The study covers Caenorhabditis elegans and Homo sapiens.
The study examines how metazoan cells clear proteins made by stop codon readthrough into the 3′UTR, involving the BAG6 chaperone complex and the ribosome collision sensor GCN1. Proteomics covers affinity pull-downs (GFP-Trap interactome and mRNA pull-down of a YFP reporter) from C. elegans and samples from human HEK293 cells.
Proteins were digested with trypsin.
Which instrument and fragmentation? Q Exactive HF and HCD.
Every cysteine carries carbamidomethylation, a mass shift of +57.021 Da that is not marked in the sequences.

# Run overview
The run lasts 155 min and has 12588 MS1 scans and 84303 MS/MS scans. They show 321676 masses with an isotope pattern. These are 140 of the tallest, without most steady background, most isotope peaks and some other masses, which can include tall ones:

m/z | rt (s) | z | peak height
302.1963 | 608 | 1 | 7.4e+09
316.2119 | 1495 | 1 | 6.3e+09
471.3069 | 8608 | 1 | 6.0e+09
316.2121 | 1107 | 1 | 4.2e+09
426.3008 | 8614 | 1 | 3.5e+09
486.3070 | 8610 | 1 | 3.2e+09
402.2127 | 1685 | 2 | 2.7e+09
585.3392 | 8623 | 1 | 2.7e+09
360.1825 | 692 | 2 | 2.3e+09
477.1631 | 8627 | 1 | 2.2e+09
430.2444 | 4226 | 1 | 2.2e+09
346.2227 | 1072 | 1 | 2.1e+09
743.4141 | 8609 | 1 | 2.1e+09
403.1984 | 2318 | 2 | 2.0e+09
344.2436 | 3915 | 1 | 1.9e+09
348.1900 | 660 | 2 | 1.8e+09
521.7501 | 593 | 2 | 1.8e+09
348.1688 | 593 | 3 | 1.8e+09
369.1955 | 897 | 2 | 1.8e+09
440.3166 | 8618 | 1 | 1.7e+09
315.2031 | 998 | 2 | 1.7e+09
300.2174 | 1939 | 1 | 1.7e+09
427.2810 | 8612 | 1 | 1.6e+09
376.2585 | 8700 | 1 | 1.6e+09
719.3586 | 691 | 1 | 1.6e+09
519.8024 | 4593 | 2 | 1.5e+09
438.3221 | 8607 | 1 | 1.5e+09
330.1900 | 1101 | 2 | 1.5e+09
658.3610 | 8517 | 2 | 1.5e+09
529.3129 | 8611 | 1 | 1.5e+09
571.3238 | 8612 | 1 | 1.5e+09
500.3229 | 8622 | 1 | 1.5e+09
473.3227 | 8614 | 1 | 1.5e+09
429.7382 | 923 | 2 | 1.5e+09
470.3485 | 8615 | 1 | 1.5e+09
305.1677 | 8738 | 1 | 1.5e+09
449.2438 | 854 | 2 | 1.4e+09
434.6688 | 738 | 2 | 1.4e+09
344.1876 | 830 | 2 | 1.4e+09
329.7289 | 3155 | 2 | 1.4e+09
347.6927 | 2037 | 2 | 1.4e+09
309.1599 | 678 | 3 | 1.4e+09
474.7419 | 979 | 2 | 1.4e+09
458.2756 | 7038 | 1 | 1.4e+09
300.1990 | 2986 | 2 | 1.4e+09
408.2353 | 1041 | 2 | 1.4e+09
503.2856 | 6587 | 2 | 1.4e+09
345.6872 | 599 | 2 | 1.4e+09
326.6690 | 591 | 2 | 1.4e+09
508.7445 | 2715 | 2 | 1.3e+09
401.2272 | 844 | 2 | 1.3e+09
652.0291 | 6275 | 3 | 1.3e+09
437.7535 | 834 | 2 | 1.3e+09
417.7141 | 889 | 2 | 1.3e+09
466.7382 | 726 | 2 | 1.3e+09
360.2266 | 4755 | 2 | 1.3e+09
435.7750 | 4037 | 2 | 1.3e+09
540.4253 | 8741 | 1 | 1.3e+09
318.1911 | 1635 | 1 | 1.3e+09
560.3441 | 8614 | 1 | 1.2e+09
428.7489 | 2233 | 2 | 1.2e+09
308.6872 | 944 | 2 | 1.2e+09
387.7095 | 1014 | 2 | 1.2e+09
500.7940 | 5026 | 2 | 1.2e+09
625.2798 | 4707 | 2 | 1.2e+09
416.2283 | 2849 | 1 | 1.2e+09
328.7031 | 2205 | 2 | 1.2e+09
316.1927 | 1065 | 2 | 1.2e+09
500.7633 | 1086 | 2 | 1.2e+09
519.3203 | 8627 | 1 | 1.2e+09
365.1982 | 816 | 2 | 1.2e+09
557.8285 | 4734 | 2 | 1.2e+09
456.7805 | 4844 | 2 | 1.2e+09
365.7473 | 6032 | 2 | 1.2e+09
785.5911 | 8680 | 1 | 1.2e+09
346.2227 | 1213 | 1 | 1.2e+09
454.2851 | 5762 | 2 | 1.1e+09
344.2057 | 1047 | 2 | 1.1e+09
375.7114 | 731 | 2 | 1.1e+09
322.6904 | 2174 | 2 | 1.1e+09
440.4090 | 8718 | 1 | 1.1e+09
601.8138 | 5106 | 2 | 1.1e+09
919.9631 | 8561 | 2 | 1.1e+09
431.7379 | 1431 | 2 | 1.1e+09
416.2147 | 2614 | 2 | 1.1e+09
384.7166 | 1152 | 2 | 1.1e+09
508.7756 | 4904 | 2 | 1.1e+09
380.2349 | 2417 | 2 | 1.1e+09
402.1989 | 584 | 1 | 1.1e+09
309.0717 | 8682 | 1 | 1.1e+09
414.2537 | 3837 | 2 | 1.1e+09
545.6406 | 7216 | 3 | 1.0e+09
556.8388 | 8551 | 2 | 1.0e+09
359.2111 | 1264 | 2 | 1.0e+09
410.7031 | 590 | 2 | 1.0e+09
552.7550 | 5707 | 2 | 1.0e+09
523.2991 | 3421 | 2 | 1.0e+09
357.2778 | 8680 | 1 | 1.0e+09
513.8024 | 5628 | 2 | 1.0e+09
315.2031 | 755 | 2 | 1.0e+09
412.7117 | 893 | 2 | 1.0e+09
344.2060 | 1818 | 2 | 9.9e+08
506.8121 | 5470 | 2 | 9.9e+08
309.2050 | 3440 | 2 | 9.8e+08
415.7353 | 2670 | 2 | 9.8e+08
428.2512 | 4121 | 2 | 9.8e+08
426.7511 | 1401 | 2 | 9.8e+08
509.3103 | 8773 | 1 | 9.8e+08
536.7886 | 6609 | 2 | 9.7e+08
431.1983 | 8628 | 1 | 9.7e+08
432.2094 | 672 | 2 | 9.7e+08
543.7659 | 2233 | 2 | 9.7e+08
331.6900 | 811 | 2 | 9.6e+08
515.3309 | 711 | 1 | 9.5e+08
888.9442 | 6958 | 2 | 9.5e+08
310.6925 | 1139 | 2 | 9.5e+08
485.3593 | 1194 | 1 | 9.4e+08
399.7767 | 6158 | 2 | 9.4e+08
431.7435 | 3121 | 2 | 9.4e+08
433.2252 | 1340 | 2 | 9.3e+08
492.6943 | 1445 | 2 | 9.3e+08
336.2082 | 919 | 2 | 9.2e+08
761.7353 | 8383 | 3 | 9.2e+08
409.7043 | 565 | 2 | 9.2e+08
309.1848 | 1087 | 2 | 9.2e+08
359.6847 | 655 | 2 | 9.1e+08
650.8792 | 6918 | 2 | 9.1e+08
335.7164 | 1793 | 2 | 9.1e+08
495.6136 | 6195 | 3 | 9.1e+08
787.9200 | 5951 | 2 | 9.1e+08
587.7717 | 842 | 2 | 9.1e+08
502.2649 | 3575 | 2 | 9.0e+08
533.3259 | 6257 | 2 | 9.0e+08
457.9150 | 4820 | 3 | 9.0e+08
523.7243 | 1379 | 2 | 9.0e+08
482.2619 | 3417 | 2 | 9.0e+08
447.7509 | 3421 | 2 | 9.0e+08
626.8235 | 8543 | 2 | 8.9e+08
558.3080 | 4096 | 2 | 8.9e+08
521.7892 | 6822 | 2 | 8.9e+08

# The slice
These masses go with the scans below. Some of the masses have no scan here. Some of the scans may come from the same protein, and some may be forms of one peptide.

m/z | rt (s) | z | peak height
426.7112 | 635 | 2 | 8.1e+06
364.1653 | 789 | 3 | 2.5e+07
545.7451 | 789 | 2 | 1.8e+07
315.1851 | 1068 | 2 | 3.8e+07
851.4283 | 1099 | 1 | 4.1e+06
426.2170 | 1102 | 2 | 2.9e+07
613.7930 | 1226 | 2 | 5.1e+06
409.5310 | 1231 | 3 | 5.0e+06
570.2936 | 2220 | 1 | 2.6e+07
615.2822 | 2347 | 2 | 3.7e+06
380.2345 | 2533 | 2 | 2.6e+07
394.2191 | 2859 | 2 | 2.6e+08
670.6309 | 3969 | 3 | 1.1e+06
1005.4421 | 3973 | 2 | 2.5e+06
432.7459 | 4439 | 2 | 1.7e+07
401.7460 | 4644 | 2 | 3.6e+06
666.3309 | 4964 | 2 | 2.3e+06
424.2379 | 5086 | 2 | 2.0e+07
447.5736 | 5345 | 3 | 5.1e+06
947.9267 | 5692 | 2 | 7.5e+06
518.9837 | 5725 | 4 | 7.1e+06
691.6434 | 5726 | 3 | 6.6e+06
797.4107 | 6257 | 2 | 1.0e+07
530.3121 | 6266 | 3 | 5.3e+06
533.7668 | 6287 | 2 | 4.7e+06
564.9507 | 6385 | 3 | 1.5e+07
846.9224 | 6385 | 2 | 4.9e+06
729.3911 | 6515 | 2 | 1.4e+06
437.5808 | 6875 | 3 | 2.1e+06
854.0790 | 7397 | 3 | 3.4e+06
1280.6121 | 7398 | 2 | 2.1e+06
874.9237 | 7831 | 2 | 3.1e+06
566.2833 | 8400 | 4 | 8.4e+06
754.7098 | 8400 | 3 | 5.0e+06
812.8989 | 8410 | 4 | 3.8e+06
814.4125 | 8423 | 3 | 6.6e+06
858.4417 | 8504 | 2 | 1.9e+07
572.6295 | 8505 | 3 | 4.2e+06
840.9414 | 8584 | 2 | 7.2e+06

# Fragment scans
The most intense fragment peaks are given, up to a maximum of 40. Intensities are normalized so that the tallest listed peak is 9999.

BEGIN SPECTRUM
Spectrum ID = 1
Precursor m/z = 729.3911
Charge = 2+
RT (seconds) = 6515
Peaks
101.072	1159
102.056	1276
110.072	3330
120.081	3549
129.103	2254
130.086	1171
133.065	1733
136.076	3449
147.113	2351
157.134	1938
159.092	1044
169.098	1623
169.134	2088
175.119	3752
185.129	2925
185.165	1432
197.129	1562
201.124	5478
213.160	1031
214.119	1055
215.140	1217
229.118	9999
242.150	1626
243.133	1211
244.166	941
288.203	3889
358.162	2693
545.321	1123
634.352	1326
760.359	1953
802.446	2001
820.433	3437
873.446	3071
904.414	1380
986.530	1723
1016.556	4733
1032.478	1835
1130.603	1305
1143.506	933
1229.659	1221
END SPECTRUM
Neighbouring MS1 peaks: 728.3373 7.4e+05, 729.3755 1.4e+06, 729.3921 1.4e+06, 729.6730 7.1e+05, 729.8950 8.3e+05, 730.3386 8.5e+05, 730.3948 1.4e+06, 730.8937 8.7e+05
Peptide candidates: {"VEVNPVWTGTISR": "99%"}
Labelled peaks:
- y1+, 175.119
- y6+, 634.352
- y7+, 820.433
- y9+, 1016.556
- y10+, 1130.603
- y11+, 1229.659
- b2+, 229.118
- a2+, 201.124
- imm(E), 102.056
- imm(W), 159.092

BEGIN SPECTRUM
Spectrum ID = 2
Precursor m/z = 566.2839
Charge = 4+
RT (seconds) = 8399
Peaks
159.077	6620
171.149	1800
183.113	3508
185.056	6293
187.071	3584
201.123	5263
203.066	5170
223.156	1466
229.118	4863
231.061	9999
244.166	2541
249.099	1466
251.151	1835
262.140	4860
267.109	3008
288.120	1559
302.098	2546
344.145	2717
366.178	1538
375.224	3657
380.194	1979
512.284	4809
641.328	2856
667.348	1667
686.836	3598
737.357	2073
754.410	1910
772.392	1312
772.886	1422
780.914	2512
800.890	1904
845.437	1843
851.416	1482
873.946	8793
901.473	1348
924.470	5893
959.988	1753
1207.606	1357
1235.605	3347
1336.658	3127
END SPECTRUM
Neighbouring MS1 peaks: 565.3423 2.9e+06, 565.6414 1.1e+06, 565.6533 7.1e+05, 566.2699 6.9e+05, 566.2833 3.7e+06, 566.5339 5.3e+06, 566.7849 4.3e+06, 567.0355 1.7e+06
Peptide candidates: {"IDDATGEQVREFFIEHIDK": "99%"}
Labelled peaks:
- y2+, 262.140
- y3+, 375.224
- y4+, 512.284
- y5+, 641.328
- y6+, 754.410
- y7+, 901.473
- y10++, 667.348
- y12++, 780.914
- y13++, 845.437
- y14++, 873.946
- y15++, 924.470
- y16++, 959.988
- b2+, 229.118
- b3+, 344.145
- y12-NH3++, 772.392
- a2+, 201.123
- internal TG, 159.077
- internal DA, 187.071
- internal DD-CO, 203.066
- internal HI-CO, 223.156
- internal DD, 231.061
- internal EH-H2O, 249.099
- internal HI, 251.151
- internal EH, 267.109
- internal DAT, 288.120
- internal DDA, 302.098
- internal HID, 366.178
- internal IEH, 380.194

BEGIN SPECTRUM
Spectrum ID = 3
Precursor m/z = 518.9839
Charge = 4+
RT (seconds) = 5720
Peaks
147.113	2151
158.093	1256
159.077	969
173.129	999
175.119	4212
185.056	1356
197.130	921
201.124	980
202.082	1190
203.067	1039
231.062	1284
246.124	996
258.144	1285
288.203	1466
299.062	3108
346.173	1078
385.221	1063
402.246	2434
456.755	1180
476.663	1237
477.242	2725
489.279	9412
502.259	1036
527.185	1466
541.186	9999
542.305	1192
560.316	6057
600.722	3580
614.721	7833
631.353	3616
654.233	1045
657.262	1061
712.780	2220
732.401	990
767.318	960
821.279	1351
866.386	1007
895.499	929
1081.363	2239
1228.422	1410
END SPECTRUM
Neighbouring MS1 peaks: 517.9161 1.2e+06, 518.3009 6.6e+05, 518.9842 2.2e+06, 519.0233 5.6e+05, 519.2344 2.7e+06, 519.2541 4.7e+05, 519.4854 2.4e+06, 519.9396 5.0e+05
Peptide candidates: {"DDDSNHHMEFITAASNLR": "99%"}
Labelled peaks:
- y1+, 175.119
- y2+, 288.203
- y3+, 402.246
- y4+, 489.279
- y5+, 560.316
- y6+, 631.353
- y7+, 732.401
- b2+, 231.062
- b7+, 821.279
- b8++, 476.663
- b9+, 1081.363
- b9++, 541.186
- b10++, 614.721
- y1-NH3+, 158.093
- y3-NH3+, 385.221
- y5-H2O+, 542.305
- b12-H2O++, 712.780
- a2+, 203.067
- internal AS, 159.077
- internal SN, 202.082

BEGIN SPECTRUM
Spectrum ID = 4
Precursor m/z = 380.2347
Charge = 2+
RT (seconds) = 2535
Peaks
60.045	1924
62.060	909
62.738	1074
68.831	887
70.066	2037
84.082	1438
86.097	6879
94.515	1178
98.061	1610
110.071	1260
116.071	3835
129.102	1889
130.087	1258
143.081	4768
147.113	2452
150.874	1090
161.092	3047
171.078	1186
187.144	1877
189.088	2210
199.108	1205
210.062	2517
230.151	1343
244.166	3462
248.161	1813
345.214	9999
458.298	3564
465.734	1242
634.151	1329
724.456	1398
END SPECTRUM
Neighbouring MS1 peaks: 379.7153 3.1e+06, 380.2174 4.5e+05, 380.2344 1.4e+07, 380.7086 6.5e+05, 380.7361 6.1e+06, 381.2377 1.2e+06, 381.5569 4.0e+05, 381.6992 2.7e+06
Peptide candidates: {"STILPTK": "85%", "STLLPTK": "5%"}
These differ only by I and L, which have the same mass.
Labelled peaks (top candidate):
- y1+, 147.113
- y2+, 248.161
- y3+, 345.214
- y4+, 458.298
- b2+, 189.088
- y1-H2O+, 129.102
- y1-NH3+, 130.087
- y2-H2O+, 230.151
- b2-H2O+, 171.078
- a1+, 60.045
- a2+, 161.092
- internal PT, 199.108
- imm(P), 70.066
- imm(K-NH3), 84.082
- imm(L/I), 86.097

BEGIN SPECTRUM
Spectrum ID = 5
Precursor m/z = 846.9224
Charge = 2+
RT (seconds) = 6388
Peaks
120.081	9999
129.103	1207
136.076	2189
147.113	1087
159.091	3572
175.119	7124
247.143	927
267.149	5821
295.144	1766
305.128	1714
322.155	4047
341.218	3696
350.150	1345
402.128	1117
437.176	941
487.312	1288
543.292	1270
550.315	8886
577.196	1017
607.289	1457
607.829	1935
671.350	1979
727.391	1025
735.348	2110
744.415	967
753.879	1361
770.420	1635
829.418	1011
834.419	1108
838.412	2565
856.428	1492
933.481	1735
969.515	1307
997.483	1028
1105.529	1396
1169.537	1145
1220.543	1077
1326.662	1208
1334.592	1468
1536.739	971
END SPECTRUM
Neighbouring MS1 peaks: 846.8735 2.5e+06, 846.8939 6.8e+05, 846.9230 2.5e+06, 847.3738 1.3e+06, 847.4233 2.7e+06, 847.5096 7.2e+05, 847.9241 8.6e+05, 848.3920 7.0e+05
Peptide candidates: {"WYEDLLEQEGVRR": "99%"}
Labelled peaks:
- y1+, 175.119
- y4+, 487.312
- y6+, 744.415
- y9++, 550.315
- y10++, 607.829
- y12++, 753.879
- b2+, 350.150
- y6-NH3+, 727.391
- y7-NH3+, 856.428
- y8-NH3+, 969.515
- y11-NH3+, 1326.662
- a2+, 322.155
- prec-NH3++, 838.412
- imm(Y), 136.076
- imm(W), 159.091
Looks chimeric with: FFNDGDYVQAVM(+15.99)DR (2+, m/z 846.87): b2+ 295.144, y5+ 607.289, y6+ 735.348, y7+ 834.419, y8+ 997.483

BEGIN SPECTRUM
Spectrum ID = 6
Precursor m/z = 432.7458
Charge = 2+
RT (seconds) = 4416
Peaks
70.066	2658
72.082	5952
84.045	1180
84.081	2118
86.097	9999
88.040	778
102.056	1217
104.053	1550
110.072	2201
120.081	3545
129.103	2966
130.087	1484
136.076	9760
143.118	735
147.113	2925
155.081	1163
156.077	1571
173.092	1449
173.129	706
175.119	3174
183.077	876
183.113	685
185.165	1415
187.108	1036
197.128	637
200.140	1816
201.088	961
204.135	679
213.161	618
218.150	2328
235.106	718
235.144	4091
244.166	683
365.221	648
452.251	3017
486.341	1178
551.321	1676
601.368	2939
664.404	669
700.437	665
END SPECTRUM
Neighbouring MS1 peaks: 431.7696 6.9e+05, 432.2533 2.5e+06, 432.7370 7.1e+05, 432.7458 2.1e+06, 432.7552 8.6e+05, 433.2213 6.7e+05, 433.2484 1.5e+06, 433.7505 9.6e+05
Peptide candidates: {"EALVSFAK": "99%"}
Labelled peaks:
- y1+, 147.113
- y2+, 218.150
- y3+, 365.221
- y4+, 452.251
- y5+, 551.321
- y6+, 664.404
- b2+, 201.088
- y1-H2O+, 129.103
- y1-NH3+, 130.087
- y2-H2O+, 200.140
- b2-H2O+, 183.077
- a1+, 102.056
- a2+, 173.092
- internal LV-CO, 185.165
- internal VS, 187.108
- internal LV, 213.161
- internal SF, 235.106
- imm(V), 72.082
- imm(E-H2O), 84.045
- imm(K-NH3), 84.081
- imm(L/I), 86.097
- imm(F), 120.081

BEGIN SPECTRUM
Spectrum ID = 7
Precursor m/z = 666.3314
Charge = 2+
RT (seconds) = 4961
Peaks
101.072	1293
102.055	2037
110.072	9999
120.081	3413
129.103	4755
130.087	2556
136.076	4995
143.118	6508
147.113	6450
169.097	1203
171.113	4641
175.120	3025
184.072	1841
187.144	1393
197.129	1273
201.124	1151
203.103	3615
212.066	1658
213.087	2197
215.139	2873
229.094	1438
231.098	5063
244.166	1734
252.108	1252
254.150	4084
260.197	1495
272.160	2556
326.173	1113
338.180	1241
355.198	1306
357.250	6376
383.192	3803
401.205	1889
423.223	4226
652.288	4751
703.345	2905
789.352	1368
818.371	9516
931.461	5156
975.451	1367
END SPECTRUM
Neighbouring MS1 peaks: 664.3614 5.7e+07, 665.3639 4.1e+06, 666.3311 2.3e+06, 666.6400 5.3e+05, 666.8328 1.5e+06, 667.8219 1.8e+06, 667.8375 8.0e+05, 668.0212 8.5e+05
Peptide candidates: {"GLTEIN(+0.98)GCEPLK": "99%"}
Labelled peaks:
- y1+, 147.113
- y2+, 260.197
- y3+, 357.250
- y6+, 703.345
- y7+, 818.371
- y8+, 931.461
- b2+, 171.113
- b3+, 272.160
- b4+, 401.205
- y1-H2O+, 129.103
- y1-NH3+, 130.087
- b3-H2O+, 254.150
- b4-H2O+, 383.192
- a2+, 143.118
- a3+, 244.166
- internal LT-CO, 187.144
- internal LT-H2O, 197.129
- internal TE-CO, 203.103
- internal TE-H2O, 213.087
- internal LT, 215.139
- internal TE, 231.098
- imm(E), 102.055

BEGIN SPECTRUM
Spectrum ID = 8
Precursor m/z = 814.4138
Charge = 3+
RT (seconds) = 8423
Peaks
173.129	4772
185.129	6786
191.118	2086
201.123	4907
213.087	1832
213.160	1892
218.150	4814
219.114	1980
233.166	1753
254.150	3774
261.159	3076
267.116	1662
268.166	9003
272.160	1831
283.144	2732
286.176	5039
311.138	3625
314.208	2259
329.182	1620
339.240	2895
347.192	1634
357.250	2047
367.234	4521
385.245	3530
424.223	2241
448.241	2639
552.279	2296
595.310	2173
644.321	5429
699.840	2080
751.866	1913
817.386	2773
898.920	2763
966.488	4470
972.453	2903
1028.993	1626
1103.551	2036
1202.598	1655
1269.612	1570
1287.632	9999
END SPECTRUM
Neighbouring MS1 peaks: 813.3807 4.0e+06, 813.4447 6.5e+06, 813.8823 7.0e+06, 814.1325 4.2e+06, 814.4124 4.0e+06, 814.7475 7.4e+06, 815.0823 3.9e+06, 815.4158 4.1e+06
Peptide candidates: {"IATVLFYMSQPSHGGGTVFTEAK": "99%"}
Labelled peaks:
- y2+, 218.150
- y3+, 347.192
- y4+, 448.241
- y5+, 595.310
- y10+, 966.488
- y11+, 1103.551
- y11++, 552.279
- y13+, 1287.632
- y13++, 644.321
- y15++, 751.866
- y16++, 817.386
- y17++, 898.920
- y18++, 972.453
- y19++, 1028.993
- b2+, 185.129
- b3+, 286.176
- b4+, 385.245
- y2-NH3+, 201.123
- y3-H2O+, 329.182
- y13-H2O+, 1269.612
- y14-NH3++, 699.840
- b3-H2O+, 268.166
- b4-H2O+, 367.234
- a4+, 357.250
- internal VL, 213.160
- internal LF-CO, 233.166
- internal ATV-H2O, 254.150
- internal LF, 261.159
- internal ATV, 272.160
- internal FY-CO, 283.144
- internal FY, 311.138
- internal TVL, 314.208
- internal LFY, 424.223

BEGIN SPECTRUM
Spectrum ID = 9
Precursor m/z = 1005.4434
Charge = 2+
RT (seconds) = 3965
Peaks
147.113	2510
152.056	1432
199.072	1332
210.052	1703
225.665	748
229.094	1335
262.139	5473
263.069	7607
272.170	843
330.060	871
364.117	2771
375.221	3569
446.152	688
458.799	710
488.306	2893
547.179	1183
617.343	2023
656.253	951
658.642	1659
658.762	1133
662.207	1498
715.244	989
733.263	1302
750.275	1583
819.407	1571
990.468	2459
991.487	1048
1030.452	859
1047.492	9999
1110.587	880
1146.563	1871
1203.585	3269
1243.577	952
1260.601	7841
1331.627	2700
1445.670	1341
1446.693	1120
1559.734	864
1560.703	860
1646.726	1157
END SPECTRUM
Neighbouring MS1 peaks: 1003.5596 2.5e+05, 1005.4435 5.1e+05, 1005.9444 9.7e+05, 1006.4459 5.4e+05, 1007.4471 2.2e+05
Peptide candidates: {"M(+15.99)DTSNNAGGVGGNSDELLDK": "99%"}
Labelled peaks:
- y1+, 147.113
- y2+, 262.139
- y3+, 375.221
- y4+, 488.306
- y5+, 617.343
- y7+, 819.407
- y9+, 990.468
- y10+, 1047.492
- y11+, 1146.563
- y12+, 1203.585
- y13+, 1260.601
- y14+, 1331.627
- y15+, 1445.670
- y16+, 1559.734
- b2+, 263.069
- b3+, 364.117
- b7+, 750.275
- y10-NH3+, 1030.452
- y13-NH3+, 1243.577
- b2-CH4SO+, 199.072
- b5-H2O+, 547.179
- b6-NH3+, 662.207
- internal NN, 229.094
- internal NSDE, 446.152

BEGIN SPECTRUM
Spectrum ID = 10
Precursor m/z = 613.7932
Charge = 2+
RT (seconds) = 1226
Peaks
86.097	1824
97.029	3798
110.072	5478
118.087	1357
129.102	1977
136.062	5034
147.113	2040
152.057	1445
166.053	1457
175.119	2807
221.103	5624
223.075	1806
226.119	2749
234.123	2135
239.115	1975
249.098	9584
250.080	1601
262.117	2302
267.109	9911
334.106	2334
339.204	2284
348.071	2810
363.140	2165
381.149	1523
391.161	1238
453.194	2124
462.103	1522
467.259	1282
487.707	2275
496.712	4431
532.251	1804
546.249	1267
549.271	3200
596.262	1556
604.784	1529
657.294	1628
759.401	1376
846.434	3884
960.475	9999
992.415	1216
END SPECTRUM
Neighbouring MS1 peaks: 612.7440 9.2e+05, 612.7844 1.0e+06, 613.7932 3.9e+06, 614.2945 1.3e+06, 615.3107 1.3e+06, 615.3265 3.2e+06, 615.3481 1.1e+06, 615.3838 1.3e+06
Peptide candidates: {"EHNSSRPDSVV": "99%"}
Labelled peaks:
- y1+, 118.087
- y7+, 759.401
- y8+, 846.434
- y9+, 960.475
- y10++, 549.271
- b2+, 267.109
- b3+, 381.149
- b2-H2O+, 249.098
- b3-H2O+, 363.140
- b8-H2O++, 453.194
- b9-H2O+, 992.415
- b9-H2O++, 496.712
- b10-H2O++, 546.249
- a2+, 239.115
- prec-H2O++, 604.784
- imm(H), 110.072

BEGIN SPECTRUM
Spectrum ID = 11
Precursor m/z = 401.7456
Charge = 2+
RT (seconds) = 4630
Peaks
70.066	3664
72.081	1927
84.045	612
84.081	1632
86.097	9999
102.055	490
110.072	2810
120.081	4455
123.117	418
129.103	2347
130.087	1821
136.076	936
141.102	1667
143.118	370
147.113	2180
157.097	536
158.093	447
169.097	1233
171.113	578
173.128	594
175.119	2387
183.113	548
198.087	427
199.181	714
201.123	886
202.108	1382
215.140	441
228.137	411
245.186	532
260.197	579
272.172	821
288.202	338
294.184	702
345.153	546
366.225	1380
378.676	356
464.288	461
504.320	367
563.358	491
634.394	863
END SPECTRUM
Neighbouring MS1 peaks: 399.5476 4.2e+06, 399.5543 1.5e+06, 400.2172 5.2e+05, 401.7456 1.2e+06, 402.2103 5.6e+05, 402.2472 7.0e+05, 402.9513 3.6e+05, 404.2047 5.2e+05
Peptide candidates: {"APAVGFLK": "99%"}
Labelled peaks:
- y1+, 147.113
- y2+, 260.197
- y4+, 464.288
- y5+, 563.358
- y6+, 634.394
- y7++, 366.225
- b2+, 169.097
- y1-H2O+, 129.103
- y1-NH3+, 130.087
- a2+, 141.102
- internal AV-CO, 143.118
- internal VG, 157.097
- internal AV, 171.113
- internal AVG, 228.137
- imm(P), 70.066
- imm(V), 72.081
- imm(K-NH3), 84.081
- imm(L/I), 86.097
- imm(F), 120.081

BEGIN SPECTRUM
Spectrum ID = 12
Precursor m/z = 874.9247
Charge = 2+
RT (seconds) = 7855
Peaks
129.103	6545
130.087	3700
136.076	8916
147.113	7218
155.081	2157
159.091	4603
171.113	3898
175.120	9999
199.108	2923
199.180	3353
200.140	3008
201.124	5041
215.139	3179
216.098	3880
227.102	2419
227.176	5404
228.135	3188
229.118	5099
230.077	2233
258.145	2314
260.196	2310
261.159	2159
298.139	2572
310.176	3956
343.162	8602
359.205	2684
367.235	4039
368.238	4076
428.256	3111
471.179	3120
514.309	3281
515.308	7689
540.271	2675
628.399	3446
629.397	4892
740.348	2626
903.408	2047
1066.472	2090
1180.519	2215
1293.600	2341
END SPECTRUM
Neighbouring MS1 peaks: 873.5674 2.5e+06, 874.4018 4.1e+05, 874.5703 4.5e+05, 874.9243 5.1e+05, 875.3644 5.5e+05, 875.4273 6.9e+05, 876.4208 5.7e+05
Peptide candidates: {"LDNILNYYAETEYK": "99%"}
Labelled peaks:
- y1+, 147.113
- y2+, 310.176
- y4+, 540.271
- y6+, 740.348
- y7+, 903.408
- y8+, 1066.472
- y9+, 1180.519
- y10+, 1293.600
- b2+, 229.118
- b3+, 343.162
- y1-H2O+, 129.103
- y1-NH3+, 130.087
- a2+, 201.124
- imm(Y), 136.076

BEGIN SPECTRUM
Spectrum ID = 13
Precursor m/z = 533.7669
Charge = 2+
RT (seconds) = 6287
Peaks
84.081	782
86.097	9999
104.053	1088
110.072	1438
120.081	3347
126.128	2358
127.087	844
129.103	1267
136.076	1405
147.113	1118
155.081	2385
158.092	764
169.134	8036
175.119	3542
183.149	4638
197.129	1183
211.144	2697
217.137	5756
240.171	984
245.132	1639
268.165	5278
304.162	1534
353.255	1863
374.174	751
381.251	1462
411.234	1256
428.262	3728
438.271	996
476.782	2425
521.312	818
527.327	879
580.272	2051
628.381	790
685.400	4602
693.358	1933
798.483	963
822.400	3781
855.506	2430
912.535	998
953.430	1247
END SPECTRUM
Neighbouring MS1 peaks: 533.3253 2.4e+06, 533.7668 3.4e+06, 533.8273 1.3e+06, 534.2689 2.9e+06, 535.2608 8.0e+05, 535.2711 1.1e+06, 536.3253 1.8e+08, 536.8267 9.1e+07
Peptide candidates: {"LMEIFEER": "99%"}
Labelled peaks:
- y1+, 175.119
- y2+, 304.162
- y4+, 580.272
- y5+, 693.358
- y6+, 822.400
- b2+, 245.132
- b3+, 374.174
- y1-NH3+, 158.092
- a2+, 217.137
- imm(L/I), 86.097
- imm(M), 104.053
- imm(F), 120.081

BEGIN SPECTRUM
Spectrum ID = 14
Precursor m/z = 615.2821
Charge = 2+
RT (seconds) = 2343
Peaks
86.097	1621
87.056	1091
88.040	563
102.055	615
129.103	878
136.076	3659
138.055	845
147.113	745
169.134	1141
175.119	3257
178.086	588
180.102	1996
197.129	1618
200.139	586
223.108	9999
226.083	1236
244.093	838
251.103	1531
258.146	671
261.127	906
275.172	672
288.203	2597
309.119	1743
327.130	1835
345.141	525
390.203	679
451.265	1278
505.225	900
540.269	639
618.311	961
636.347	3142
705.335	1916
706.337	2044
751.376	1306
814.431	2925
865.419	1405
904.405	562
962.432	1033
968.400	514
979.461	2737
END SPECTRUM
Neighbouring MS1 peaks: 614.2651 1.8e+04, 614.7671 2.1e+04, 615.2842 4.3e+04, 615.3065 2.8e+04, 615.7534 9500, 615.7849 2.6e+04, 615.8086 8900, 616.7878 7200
Peptide candidates: {"SYNNDGQYIR": "99%"}
Labelled peaks:
- y1+, 175.119
- y2+, 288.203
- y3+, 451.265
- y5+, 636.347
- y6+, 751.376
- y7+, 865.419
- y8+, 979.461
- b2+, 251.103
- y8-NH3+, 962.432
- a2+, 223.108
- imm(L/I), 86.097
- imm(N), 87.056
- imm(D), 88.040
- imm(Y), 136.076
Looks chimeric with: ENTAPVIDDQK (2+, m/z 615.30): y1+ 147.113, b2+ 244.093, y2+ 275.172, b3+ 345.141, y4+ 505.225, y5+ 618.311, y7+ 814.431

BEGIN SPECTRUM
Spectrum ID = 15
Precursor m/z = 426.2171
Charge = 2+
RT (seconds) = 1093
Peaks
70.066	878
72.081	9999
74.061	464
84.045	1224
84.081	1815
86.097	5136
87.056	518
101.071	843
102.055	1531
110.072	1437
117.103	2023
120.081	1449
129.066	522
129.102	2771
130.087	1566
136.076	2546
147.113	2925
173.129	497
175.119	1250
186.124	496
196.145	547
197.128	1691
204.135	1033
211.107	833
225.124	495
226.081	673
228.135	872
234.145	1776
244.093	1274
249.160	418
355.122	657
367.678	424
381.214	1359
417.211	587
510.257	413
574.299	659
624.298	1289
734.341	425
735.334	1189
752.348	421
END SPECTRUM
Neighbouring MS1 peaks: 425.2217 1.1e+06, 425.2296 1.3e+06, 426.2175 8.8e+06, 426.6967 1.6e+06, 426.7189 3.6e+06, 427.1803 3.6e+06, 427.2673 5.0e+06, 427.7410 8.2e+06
Peptide candidates: {"VQNEFSK": "99%"}
Labelled peaks:
- y1+, 147.113
- y2+, 234.145
- y3+, 381.214
- y4+, 510.257
- y5+, 624.298
- y6+, 752.348
- b2+, 228.135
- y1-H2O+, 129.102
- y1-NH3+, 130.087
- y6-H2O+, 734.341
- y6-NH3+, 735.334
- y6-H2O++, 367.678
- b2-NH3+, 211.107
- prec-H2O++, 417.211
- internal NE-H2O, 226.081
- internal NE, 244.093
- imm(V), 72.081
- imm(E-H2O), 84.045
- imm(K-NH3), 84.081
- imm(N), 87.056
- imm(Q), 101.071
- imm(E), 102.055
- imm(F), 120.081

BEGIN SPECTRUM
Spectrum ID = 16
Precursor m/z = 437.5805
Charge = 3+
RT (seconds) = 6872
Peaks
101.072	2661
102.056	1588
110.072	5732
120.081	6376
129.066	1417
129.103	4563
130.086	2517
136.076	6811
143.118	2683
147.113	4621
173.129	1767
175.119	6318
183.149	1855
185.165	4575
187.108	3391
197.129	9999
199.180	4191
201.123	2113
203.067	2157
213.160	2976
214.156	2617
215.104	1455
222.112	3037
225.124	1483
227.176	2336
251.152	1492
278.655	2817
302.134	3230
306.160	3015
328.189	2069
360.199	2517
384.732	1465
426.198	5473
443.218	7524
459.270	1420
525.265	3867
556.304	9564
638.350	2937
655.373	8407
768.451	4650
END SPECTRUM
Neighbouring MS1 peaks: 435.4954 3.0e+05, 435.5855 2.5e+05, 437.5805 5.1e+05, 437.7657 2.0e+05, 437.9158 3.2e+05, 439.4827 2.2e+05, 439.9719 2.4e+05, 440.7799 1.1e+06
Peptide candidates: {"QLSDVLVLHMR": "99%"}
Labelled peaks:
- y1+, 175.119
- y2+, 306.160
- y3+, 443.218
- y3++, 222.112
- y4+, 556.304
- y4++, 278.655
- y5+, 655.373
- y5++, 328.189
- y6+, 768.451
- y6++, 384.732
- b2-NH3+, 225.124
- b4-H2O+, 426.198
- b5-H2O+, 525.265
- b6-H2O+, 638.350
- a1+, 101.072
- a2+, 214.156
- internal LS-CO, 173.129
- internal VL-CO, 185.165
- internal DV-CO, 187.108
- internal LS, 201.123
- internal SD, 203.067
- internal VL, 213.160
- internal DV, 215.104
- internal LH, 251.152
- internal SDV, 302.134
- imm(H), 110.072

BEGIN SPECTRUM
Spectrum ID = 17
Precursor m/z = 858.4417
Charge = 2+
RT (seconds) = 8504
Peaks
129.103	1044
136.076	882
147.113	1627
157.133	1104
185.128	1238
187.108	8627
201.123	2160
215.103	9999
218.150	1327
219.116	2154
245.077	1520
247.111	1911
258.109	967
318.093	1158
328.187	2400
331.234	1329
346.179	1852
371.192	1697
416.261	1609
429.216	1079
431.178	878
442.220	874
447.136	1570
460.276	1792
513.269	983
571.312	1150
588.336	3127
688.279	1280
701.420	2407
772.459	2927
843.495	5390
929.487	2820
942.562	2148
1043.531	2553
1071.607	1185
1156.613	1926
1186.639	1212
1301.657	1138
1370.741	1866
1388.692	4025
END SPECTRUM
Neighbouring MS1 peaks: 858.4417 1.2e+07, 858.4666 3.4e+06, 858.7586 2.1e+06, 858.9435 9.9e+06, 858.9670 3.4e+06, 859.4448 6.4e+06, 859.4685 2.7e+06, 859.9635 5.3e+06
Peptide candidates: {"DVISDDEVAAIQELAK": "99%"}
Labelled peaks:
- y1+, 147.113
- y2+, 218.150
- y3+, 331.234
- y4+, 460.276
- y5+, 588.336
- y6+, 701.420
- y7+, 772.459
- y8+, 843.495
- y9+, 942.562
- y10+, 1071.607
- y11+, 1186.639
- y12+, 1301.657
- y13+, 1388.692
- b2+, 215.103
- b3+, 328.187
- y1-H2O+, 129.103
- y2-NH3+, 201.123
- y5-NH3+, 571.312
- a2+, 187.108
- internal AI-CO, 157.133
- internal AI, 185.128
- internal DE, 245.077
- internal QE, 258.109
- internal SDD, 318.093
- internal IQE, 371.192
- internal ISDD, 431.178
- internal SDDE, 447.136

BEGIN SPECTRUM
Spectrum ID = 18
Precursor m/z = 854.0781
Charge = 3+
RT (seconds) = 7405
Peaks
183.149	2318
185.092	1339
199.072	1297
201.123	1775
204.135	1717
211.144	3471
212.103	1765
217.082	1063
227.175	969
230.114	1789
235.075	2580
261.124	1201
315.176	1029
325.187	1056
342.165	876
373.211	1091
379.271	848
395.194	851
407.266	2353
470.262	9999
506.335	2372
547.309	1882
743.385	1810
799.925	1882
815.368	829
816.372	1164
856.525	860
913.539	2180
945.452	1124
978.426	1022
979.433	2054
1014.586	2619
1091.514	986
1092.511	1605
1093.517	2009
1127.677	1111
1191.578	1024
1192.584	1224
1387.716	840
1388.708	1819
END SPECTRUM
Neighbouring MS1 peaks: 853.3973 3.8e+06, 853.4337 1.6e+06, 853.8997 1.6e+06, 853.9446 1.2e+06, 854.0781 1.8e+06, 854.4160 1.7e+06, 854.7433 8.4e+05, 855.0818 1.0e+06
Peptide candidates: {"GNTQVVYPYLTESYSSSVDPPEK": "60%"}
Labelled peaks:
- y3+, 373.211
- y4+, 470.262
- y9+, 945.452

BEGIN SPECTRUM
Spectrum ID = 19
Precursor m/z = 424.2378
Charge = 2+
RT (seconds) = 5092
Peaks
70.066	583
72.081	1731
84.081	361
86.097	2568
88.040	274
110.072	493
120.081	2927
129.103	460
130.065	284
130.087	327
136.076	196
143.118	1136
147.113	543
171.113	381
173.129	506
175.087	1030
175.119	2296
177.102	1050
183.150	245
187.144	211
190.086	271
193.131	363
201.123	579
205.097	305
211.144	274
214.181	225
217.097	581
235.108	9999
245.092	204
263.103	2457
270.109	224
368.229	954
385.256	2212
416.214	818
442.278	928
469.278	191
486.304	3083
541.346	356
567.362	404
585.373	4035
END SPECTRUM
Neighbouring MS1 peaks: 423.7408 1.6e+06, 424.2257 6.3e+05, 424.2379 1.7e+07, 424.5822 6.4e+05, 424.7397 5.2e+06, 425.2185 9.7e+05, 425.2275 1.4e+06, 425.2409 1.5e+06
Peptide candidates: {"DFVTPLR": "80%"}
Labelled peaks:
- y1+, 175.119
- y3+, 385.256
- y4+, 486.304
- y5+, 585.373
- b2+, 263.103
- y3-NH3+, 368.229
- y4-NH3+, 469.278
- y5-H2O+, 567.362
- b2-H2O+, 245.092
- a1+, 88.040
- a2+, 235.108
- internal VT-CO, 173.129
- internal PL-CO, 183.150
- internal VT, 201.123
- internal PL, 211.144
- imm(P), 70.066
- imm(V), 72.081
- imm(L/I), 86.097
- imm(F), 120.081

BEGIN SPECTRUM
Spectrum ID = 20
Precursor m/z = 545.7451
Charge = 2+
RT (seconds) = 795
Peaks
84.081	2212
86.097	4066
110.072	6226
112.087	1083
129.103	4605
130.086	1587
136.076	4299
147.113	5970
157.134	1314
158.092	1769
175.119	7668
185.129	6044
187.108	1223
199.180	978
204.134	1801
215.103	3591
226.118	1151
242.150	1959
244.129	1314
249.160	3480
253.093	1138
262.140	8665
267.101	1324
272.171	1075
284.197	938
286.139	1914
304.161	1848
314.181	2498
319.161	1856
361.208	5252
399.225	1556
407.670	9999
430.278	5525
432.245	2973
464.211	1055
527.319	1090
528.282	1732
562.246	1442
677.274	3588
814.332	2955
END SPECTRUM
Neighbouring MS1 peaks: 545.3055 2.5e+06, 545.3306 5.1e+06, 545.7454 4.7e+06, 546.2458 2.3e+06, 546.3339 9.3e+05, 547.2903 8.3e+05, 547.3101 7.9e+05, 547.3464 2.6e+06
Peptide candidates: {"YIHDEEER": "99%"}
Labelled peaks:
- y1+, 175.119
- y2+, 304.161
- y4+, 562.246
- y5+, 677.274
- y6+, 814.332
- y6++, 407.670
- y7++, 464.211
- y1-NH3+, 158.092
- a2+, 249.160
- internal HD, 253.093
- imm(L/I), 86.097
- imm(H), 110.072
- imm(R-NH3), 112.087
- imm(Y), 136.076

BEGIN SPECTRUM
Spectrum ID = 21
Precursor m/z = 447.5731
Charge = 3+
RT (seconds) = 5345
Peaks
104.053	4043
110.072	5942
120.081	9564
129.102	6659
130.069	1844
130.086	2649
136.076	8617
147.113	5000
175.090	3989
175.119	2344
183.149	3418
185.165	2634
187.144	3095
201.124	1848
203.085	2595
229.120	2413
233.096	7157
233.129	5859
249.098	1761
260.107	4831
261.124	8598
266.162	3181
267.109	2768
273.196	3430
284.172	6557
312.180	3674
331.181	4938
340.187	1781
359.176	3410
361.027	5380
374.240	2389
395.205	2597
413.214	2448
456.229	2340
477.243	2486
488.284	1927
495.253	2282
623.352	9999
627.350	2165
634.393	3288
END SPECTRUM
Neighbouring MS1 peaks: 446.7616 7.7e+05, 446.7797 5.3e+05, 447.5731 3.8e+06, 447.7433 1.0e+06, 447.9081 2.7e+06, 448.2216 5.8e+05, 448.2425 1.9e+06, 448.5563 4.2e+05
Peptide candidates: {"MAGVPYVPIEHK": "99%"}
Labelled peaks:
- y1+, 147.113
- y2+, 284.172
- y3+, 413.214
- y5+, 623.352
- y5++, 312.180
- b2+, 203.085
- b3+, 260.107
- b4+, 359.176
- b5+, 456.229
- y1-H2O+, 129.102
- y1-NH3+, 130.086
- y2-H2O+, 266.162
- y3-H2O+, 395.205
- a2+, 175.090
- a4+, 331.181
- internal PY-CO, 233.129
- internal EH-H2O, 249.098
- internal PY, 261.124
- internal EH, 267.109
- internal PIE, 340.187
- internal PIEH, 477.243
- imm(M), 104.053
- imm(H), 110.072
- imm(Y), 136.076

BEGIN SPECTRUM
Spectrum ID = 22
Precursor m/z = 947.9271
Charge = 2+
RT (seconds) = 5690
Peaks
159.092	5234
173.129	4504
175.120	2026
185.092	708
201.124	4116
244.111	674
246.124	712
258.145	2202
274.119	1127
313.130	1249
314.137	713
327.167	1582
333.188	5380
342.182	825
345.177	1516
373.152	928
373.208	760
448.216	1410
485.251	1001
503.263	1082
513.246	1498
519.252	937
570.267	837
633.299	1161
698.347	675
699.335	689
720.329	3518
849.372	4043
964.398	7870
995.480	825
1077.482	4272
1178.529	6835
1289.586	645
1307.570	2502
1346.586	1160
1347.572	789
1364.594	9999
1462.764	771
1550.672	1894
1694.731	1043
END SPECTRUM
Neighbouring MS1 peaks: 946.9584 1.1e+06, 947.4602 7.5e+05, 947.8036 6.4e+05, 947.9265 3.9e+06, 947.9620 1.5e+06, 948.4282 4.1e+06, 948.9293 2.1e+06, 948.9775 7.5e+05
Peptide candidates: {"SLGSWGETIDESNADSAR": "99%"}
Labelled peaks:
- y1+, 175.120
- y3+, 333.188
- y4+, 448.216
- y5+, 519.252
- y6+, 633.299
- y7+, 720.329
- y8+, 849.372
- y9+, 964.398
- y10+, 1077.482
- y11+, 1178.529
- y12+, 1307.570
- y13+, 1364.594
- y14+, 1550.672
- y16+, 1694.731
- b2+, 201.124
- b3+, 258.145
- b4+, 345.177
- y13-H2O+, 1346.586
- y13-NH3+, 1347.572
- b4-H2O+, 327.167
- b5-H2O+, 513.246
- b6-H2O+, 570.267
- a2+, 173.129
- internal SW-CO, 246.124
- internal SW, 274.119
- internal WGE, 373.152
- imm(W), 159.092

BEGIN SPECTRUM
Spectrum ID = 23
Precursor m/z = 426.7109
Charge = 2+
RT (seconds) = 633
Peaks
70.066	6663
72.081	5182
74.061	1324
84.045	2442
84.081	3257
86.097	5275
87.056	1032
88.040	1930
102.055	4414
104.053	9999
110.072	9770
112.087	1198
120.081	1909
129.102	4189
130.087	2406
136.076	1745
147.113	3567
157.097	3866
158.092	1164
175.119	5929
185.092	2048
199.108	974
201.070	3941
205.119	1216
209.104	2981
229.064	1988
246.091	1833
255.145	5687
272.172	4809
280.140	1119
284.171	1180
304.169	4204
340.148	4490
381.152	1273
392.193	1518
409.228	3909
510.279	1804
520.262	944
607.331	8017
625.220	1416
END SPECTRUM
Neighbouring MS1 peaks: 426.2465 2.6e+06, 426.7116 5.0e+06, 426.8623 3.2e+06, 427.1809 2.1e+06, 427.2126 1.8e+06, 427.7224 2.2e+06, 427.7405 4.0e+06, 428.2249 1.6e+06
Peptide candidates: {"MNPTHPR": "99%"}
Labelled peaks:
- y1+, 175.119
- y2+, 272.172
- y3+, 409.228
- y4+, 510.279
- y5+, 607.331
- y5++, 304.169
- b2+, 246.091
- y1-NH3+, 158.092
- y2-NH3+, 255.145
- b2-NH3+, 229.064
- internal PT, 199.108
- imm(P), 70.066
- imm(T), 74.061
- imm(N), 87.056
- imm(M), 104.053
- imm(H), 110.072
- imm(R-NH3), 112.087

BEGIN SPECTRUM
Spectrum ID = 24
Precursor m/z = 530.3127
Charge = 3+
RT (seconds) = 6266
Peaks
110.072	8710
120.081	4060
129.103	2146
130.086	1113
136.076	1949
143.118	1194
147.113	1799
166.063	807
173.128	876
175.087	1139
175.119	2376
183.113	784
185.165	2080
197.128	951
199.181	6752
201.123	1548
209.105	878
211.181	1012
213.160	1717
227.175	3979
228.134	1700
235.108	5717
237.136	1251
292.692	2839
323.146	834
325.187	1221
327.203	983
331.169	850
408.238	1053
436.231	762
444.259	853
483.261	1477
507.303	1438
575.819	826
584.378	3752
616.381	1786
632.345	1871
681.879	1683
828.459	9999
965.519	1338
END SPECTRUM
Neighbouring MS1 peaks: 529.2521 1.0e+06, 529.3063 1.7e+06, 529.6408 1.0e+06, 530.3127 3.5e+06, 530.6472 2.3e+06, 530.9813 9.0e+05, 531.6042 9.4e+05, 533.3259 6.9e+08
Peptide candidates: {"ILVLNAHPDIVAASR": "90%"}
Labelled peaks:
- y1+, 175.119
- y6+, 616.381
- y8+, 828.459
- y9+, 965.519
- y9++, 483.261
- y12++, 632.345
- y13++, 681.879
- b2+, 227.175
- a2+, 199.181
- internal LV-CO, 185.165
- internal AH, 209.105
- internal LV, 213.160
- internal LN, 228.134
- internal NAH, 323.146
- internal VLN, 327.203
- internal LNAH, 436.231
- imm(H), 110.072

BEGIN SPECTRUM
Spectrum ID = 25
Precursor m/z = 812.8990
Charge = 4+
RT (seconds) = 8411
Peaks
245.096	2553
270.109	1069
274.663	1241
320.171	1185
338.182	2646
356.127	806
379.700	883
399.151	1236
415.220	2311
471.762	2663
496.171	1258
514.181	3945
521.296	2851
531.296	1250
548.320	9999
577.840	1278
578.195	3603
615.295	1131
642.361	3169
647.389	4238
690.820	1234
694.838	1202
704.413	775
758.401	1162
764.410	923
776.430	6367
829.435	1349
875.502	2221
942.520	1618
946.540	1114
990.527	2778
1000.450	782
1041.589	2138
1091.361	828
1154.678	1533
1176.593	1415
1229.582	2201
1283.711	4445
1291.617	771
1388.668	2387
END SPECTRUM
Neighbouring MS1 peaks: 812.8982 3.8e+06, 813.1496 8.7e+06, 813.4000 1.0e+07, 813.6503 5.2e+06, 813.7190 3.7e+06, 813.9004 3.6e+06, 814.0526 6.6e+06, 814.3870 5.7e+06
Peptide candidates: {"SLHPSVHALVLEPM(+15.99)MSDPDGEDVEVPYIR": "80%", "SLHPSVHALVLEPMM(+15.99)SDPDGEDVEVPYIR": "15%"}
These differ only in where the modification sits.
Labelled peaks (top candidate):
- y4+, 548.320
- y4++, 274.663
- y5+, 647.389
- y6+, 776.430
- y7+, 875.502
- y8+, 990.527
- y10+, 1176.593
- y11+, 1291.617
- y12+, 1388.668
- y12++, 694.838
- b3+, 338.182
- b7+, 758.401
- b7++, 379.700
- b8+, 829.435
- b8++, 415.220
- b9+, 942.520
- b9++, 471.762
- b10+, 1041.589
- b10++, 521.296
- b11+, 1154.678
- b11++, 577.840
- b12+, 1283.711
- b12++, 642.361
- b14++, 764.410
- y4-NH3+, 531.296
- b3-H2O+, 320.171
- internal PM(+15.99), 245.096
- internal PDG, 270.109
- internal PDGE, 399.151
- internal PDGED, 514.181
- internal PM(+15.99)MSD, 578.195

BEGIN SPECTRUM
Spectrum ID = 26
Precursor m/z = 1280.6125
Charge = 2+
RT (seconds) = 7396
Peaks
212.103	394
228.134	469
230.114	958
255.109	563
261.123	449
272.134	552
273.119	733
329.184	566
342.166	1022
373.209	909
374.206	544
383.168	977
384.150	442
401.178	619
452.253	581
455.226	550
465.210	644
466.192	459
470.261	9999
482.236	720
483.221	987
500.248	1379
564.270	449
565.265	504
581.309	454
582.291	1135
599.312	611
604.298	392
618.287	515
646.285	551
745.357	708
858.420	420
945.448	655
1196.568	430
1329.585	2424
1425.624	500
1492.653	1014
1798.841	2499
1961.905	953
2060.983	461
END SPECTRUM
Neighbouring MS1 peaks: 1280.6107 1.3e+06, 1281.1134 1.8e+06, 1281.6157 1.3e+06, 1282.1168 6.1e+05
Peptide candidates: {"GNTQVVYPYLTESYSSSVDPPEK": "90%"}
Labelled peaks:
- y3+, 373.209
- y4+, 470.261
- y8+, 858.420
- y9+, 945.448
- y16+, 1798.841
- y17+, 1961.905
- y18+, 2060.983
- b3+, 273.119
- b4+, 401.178
- b5+, 500.248
- b6+, 599.312
- y4-H2O+, 452.253
- b3-H2O+, 255.109
- b4-H2O+, 383.168
- b4-NH3+, 384.150
- b5-H2O+, 482.236
- b5-NH3+, 483.221
- b6-H2O+, 581.309
- b6-NH3+, 582.291
- b7-NH3+, 745.357
- internal TQ-H2O, 212.103
- internal QV, 228.134
- internal TQ, 230.114
- internal YP, 261.123
- internal TQV, 329.184
- internal PYL, 374.206
- internal PYLTE, 604.298

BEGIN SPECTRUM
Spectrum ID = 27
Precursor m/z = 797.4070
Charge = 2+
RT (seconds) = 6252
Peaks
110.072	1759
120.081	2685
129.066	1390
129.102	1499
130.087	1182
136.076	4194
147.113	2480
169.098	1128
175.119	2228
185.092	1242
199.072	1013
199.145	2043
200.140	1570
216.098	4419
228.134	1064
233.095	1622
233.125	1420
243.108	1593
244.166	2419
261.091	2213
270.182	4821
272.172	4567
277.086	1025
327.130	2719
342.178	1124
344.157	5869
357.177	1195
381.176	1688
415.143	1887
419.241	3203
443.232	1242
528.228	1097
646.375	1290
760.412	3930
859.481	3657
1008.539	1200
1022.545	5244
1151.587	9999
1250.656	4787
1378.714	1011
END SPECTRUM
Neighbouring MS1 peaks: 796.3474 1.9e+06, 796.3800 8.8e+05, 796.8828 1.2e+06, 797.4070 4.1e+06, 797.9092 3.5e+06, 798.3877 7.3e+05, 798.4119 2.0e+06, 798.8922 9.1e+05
Peptide candidates: {"TNQVEYVNQVFPR": "99%"}
Labelled peaks:
- y1+, 175.119
- y2+, 272.172
- y3+, 419.241
- y6+, 760.412
- y7+, 859.481
- y8+, 1022.545
- y9+, 1151.587
- y10+, 1250.656
- y11+, 1378.714
- b2+, 216.098
- b3+, 344.157
- b2-NH3+, 199.072
- b3-NH3+, 327.130
- internal QV-CO, 200.140
- internal QV, 228.134
- internal NQ, 243.108
- internal NQV, 342.178
- internal QVE, 357.177
- imm(F), 120.081
- imm(Y), 136.076

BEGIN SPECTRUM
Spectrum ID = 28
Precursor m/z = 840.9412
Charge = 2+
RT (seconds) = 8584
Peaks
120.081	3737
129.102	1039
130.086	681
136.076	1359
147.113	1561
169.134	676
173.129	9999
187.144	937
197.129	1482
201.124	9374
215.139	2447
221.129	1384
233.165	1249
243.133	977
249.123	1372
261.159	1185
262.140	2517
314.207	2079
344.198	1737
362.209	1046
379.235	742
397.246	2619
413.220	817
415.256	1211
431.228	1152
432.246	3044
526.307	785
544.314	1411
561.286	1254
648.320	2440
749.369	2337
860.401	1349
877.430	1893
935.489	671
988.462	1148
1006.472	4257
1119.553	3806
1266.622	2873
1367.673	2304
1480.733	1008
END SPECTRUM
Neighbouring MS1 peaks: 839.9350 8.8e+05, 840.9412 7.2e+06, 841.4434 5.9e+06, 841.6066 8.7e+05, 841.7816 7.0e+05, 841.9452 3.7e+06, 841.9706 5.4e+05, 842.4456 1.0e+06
Peptide candidates: {"SILTFLEQTSEGIDK": "99%"}
Labelled peaks:
- y1+, 147.113
- y2+, 262.140
- y4+, 432.246
- y5+, 561.286
- y6+, 648.320
- y7+, 749.369
- y8+, 877.430
- y9+, 1006.472
- y10+, 1119.553
- y11+, 1266.622
- y12+, 1367.673
- b2+, 201.124
- b3+, 314.207
- b4+, 415.256
- y1-H2O+, 129.102
- y1-NH3+, 130.086
- y8-NH3+, 860.401
- y9-H2O+, 988.462
- b4-H2O+, 397.246
- b5-H2O+, 544.314
- a2+, 173.129
- internal LT-CO, 187.144
- internal LT-H2O, 197.129
- internal LT, 215.139
- internal TF-CO, 221.129
- internal FL-CO, 233.165
- internal LE, 243.133
- internal TF, 249.123
- internal FL, 261.159
- internal LTF-H2O, 344.198
- internal LTF, 362.209
- imm(F), 120.081

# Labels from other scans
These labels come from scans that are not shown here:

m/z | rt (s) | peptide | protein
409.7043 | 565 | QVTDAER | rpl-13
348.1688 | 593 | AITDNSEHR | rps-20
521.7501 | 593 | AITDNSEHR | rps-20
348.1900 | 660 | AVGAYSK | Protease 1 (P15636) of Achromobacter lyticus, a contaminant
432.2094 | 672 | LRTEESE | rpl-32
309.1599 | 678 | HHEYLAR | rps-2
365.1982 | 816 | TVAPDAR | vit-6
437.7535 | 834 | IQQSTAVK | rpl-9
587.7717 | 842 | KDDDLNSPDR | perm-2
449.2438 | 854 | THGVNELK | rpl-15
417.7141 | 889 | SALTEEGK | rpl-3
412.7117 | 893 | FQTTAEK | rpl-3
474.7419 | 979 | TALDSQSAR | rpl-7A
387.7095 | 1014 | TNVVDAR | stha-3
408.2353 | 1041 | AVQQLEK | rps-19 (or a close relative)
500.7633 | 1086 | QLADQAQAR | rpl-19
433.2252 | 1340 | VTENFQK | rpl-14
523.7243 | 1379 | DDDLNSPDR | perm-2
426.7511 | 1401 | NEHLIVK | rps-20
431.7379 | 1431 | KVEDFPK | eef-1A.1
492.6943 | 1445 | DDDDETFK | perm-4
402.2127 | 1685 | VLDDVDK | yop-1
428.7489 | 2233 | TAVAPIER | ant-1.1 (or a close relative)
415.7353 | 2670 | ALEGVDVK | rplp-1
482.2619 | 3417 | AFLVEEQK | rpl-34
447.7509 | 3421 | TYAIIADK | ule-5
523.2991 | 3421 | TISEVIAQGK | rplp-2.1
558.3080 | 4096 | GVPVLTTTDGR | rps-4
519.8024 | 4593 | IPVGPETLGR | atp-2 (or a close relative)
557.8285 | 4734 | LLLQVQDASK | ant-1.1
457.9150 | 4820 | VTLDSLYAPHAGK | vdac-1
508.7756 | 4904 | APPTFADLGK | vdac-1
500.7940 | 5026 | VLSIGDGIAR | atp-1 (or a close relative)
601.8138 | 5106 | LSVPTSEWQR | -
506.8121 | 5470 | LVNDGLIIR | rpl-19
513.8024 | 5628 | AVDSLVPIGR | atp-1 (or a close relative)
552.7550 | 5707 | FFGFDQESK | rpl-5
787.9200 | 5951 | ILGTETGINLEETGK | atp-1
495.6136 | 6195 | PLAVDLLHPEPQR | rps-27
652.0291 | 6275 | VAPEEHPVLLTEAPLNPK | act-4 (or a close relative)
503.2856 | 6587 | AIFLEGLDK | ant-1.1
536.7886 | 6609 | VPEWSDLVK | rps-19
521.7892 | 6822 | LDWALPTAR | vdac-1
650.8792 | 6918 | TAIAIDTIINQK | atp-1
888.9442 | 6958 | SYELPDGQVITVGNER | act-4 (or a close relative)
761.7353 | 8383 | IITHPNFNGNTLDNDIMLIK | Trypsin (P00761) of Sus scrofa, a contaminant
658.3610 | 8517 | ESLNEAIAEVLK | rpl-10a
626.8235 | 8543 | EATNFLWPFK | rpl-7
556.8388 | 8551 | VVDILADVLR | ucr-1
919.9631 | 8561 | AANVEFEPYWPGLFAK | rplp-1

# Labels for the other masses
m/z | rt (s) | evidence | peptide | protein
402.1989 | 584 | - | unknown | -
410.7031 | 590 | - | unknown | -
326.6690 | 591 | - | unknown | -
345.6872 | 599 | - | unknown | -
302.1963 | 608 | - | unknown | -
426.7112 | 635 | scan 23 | MNPTHPR | dpy-18
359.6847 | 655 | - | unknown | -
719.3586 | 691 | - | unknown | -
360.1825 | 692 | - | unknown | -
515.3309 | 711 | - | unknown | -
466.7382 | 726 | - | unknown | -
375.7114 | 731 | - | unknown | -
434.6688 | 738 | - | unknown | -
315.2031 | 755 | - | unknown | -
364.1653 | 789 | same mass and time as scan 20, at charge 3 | YIHDEEER | dpy-18
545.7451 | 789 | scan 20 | YIHDEEER | dpy-18
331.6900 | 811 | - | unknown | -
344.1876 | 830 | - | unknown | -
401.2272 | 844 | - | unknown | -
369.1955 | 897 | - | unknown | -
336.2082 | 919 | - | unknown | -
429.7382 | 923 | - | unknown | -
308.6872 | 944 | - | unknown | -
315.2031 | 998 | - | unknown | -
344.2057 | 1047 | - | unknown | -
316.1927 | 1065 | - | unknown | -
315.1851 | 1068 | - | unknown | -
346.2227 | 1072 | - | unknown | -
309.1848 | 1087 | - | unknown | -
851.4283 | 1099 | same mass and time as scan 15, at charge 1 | VQNEFSK | mcm-6
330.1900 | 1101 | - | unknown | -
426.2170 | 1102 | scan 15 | VQNEFSK | mcm-6
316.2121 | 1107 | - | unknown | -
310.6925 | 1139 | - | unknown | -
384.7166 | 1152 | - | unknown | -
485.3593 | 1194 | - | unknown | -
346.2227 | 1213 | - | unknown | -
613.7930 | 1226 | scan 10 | EHNSSRPDSVV | gst-24
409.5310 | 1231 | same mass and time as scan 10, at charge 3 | EHNSSRPDSVV | gst-24
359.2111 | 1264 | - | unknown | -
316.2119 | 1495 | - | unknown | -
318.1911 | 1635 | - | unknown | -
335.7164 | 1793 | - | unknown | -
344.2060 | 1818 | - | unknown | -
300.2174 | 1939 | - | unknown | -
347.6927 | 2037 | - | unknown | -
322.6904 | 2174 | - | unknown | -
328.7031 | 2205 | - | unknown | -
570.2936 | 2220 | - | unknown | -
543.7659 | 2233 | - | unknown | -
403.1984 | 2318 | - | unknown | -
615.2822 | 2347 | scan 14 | SYNNDGQYIR | cyy-1 (or a close relative)
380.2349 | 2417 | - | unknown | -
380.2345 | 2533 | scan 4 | STILPTK | dpy-18 (or a close relative)
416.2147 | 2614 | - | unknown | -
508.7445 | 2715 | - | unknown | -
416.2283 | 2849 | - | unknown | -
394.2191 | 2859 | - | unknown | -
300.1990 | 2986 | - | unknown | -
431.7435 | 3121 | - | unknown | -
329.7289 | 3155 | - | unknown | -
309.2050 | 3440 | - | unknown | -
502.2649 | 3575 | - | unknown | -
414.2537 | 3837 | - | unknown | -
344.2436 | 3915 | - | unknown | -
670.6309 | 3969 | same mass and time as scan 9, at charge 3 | M(+15.99)DTSNNAGGVGGNSDELLDK | uba-1
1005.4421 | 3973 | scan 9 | M(+15.99)DTSNNAGGVGGNSDELLDK | uba-1
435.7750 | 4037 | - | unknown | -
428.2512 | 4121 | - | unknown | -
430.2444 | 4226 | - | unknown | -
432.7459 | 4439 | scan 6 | EALVSFAK | Thioredoxin domain-containing protein (Q9N4L6)
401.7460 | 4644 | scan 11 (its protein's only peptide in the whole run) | APAVGFLK | lipt-1 (rests on one peptide)
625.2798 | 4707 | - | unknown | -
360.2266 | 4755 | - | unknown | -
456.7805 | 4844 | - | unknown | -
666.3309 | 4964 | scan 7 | GLTEIN(+0.98)GCEPLK | uba-1
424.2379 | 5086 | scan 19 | DFVTPLR (uncertain) | gst-24, if the peptide is right
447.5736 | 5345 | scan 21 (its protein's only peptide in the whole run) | MAGVPYVPIEHK | Major facilitator superfamily (MFS) profile domain-containing protein (G5EEI9) (rests on one peptide)
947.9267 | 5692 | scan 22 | SLGSWGETIDESNADSAR | T26C12.1
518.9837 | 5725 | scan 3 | DDDSNHHMEFITAASNLR | uba-1
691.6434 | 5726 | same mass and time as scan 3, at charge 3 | DDDSNHHMEFITAASNLR | uba-1
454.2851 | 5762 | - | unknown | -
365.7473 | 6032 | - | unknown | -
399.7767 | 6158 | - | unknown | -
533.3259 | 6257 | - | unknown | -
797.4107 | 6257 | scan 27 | TNQVEYVNQVFPR | cyy-1
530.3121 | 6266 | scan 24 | ILVLNAHPDIVAASR | let-716
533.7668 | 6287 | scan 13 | LMEIFEER | cyy-1 (or a close relative)
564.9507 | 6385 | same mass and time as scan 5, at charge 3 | WYEDLLEQEGVRR | dpy-18
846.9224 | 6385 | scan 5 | WYEDLLEQEGVRR | dpy-18
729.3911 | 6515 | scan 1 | VEVNPVWTGTISR | let-716
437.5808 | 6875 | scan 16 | QLSDVLVLHMR | mcm-6
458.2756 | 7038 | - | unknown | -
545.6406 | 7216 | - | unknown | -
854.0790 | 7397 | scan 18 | GNTQVVYPYLTESYSSSVDPPEK (uncertain) | uba-1, if the peptide is right
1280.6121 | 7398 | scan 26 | GNTQVVYPYLTESYSSSVDPPEK | uba-1
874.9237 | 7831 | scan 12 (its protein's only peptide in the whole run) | LDNILNYYAETEYK | acl-9 (rests on one peptide)
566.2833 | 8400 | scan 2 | IDDATGEQVREFFIEHIDK | uba-1
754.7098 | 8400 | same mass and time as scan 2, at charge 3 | IDDATGEQVREFFIEHIDK | uba-1
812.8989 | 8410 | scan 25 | SLHPSVHALVLEPM(+15.99)MSDPDGEDVEVPYIR (site uncertain) | uba-1
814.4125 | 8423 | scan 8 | IATVLFYMSQPSHGGGTVFTEAK | dpy-18
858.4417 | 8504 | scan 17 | DVISDDEVAAIQELAK | dpy-18
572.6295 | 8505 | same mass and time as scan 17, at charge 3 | DVISDDEVAAIQELAK | dpy-18
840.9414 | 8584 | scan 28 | SILTFLEQTSEGIDK | Thioredoxin domain-containing protein (Q9N4L6)
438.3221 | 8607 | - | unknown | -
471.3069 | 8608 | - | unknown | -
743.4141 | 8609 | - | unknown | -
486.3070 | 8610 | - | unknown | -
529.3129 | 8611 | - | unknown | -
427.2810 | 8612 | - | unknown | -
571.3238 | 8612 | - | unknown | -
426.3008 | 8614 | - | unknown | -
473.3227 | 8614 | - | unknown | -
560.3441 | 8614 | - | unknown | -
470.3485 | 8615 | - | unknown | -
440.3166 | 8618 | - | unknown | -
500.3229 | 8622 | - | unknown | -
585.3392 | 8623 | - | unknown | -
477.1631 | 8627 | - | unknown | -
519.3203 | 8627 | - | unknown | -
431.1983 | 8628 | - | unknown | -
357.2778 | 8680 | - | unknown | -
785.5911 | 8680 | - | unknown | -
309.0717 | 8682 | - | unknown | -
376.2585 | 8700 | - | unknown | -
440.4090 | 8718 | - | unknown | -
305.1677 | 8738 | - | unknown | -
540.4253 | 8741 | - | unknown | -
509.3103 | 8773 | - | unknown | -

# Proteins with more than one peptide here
- Scans 1 and 24: 2 peptides of rRNA biogenesis protein RRP5 (let-716, Q18038). These scans cover residues 310-324 and 1127-1139 of its 1743 residues.
- Scans 2, 3, 7, 9, 25 and 26: 6 peptides of E1 ubiquitin-activating enzyme (uba-1, Q27481). These scans cover residues 86-105, 261-279, 307-318, 654-676, 909-926 and 1082-1110 of its 1113 residues. Scan 18 may belong here too.
- Scans 4, 5, 8, 17, 20 and 23: 6 peptides of Prolyl 4-hydroxylase subunit alpha-1 (dpy-18, Q10576). These scans cover residues 42-49, 233-239, 246-258, 335-350 and 443-472 of its 559 residues. 1 of the peptides could also come from a close relative.
- Scans 6 and 28: 2 peptides of Thioredoxin domain-containing protein (CELE_ZK973.11, Q9N4L6). These scans cover residues 122-129 and 337-351 of its 447 residues.
- Scans 13, 14 and 27: 3 peptides of Isoform a of Cyclin-Y (cyy-1, P34624-2). These scans cover residues 19-41 and 159-166 of its 355 residues. 2 of the peptides could also come from a close relative.
- Scans 15 and 16: 2 peptides of DNA replication licensing factor mcm-6 (mcm-6, P34647). These scans cover residues 20-26 and 720-730 of its 810 residues.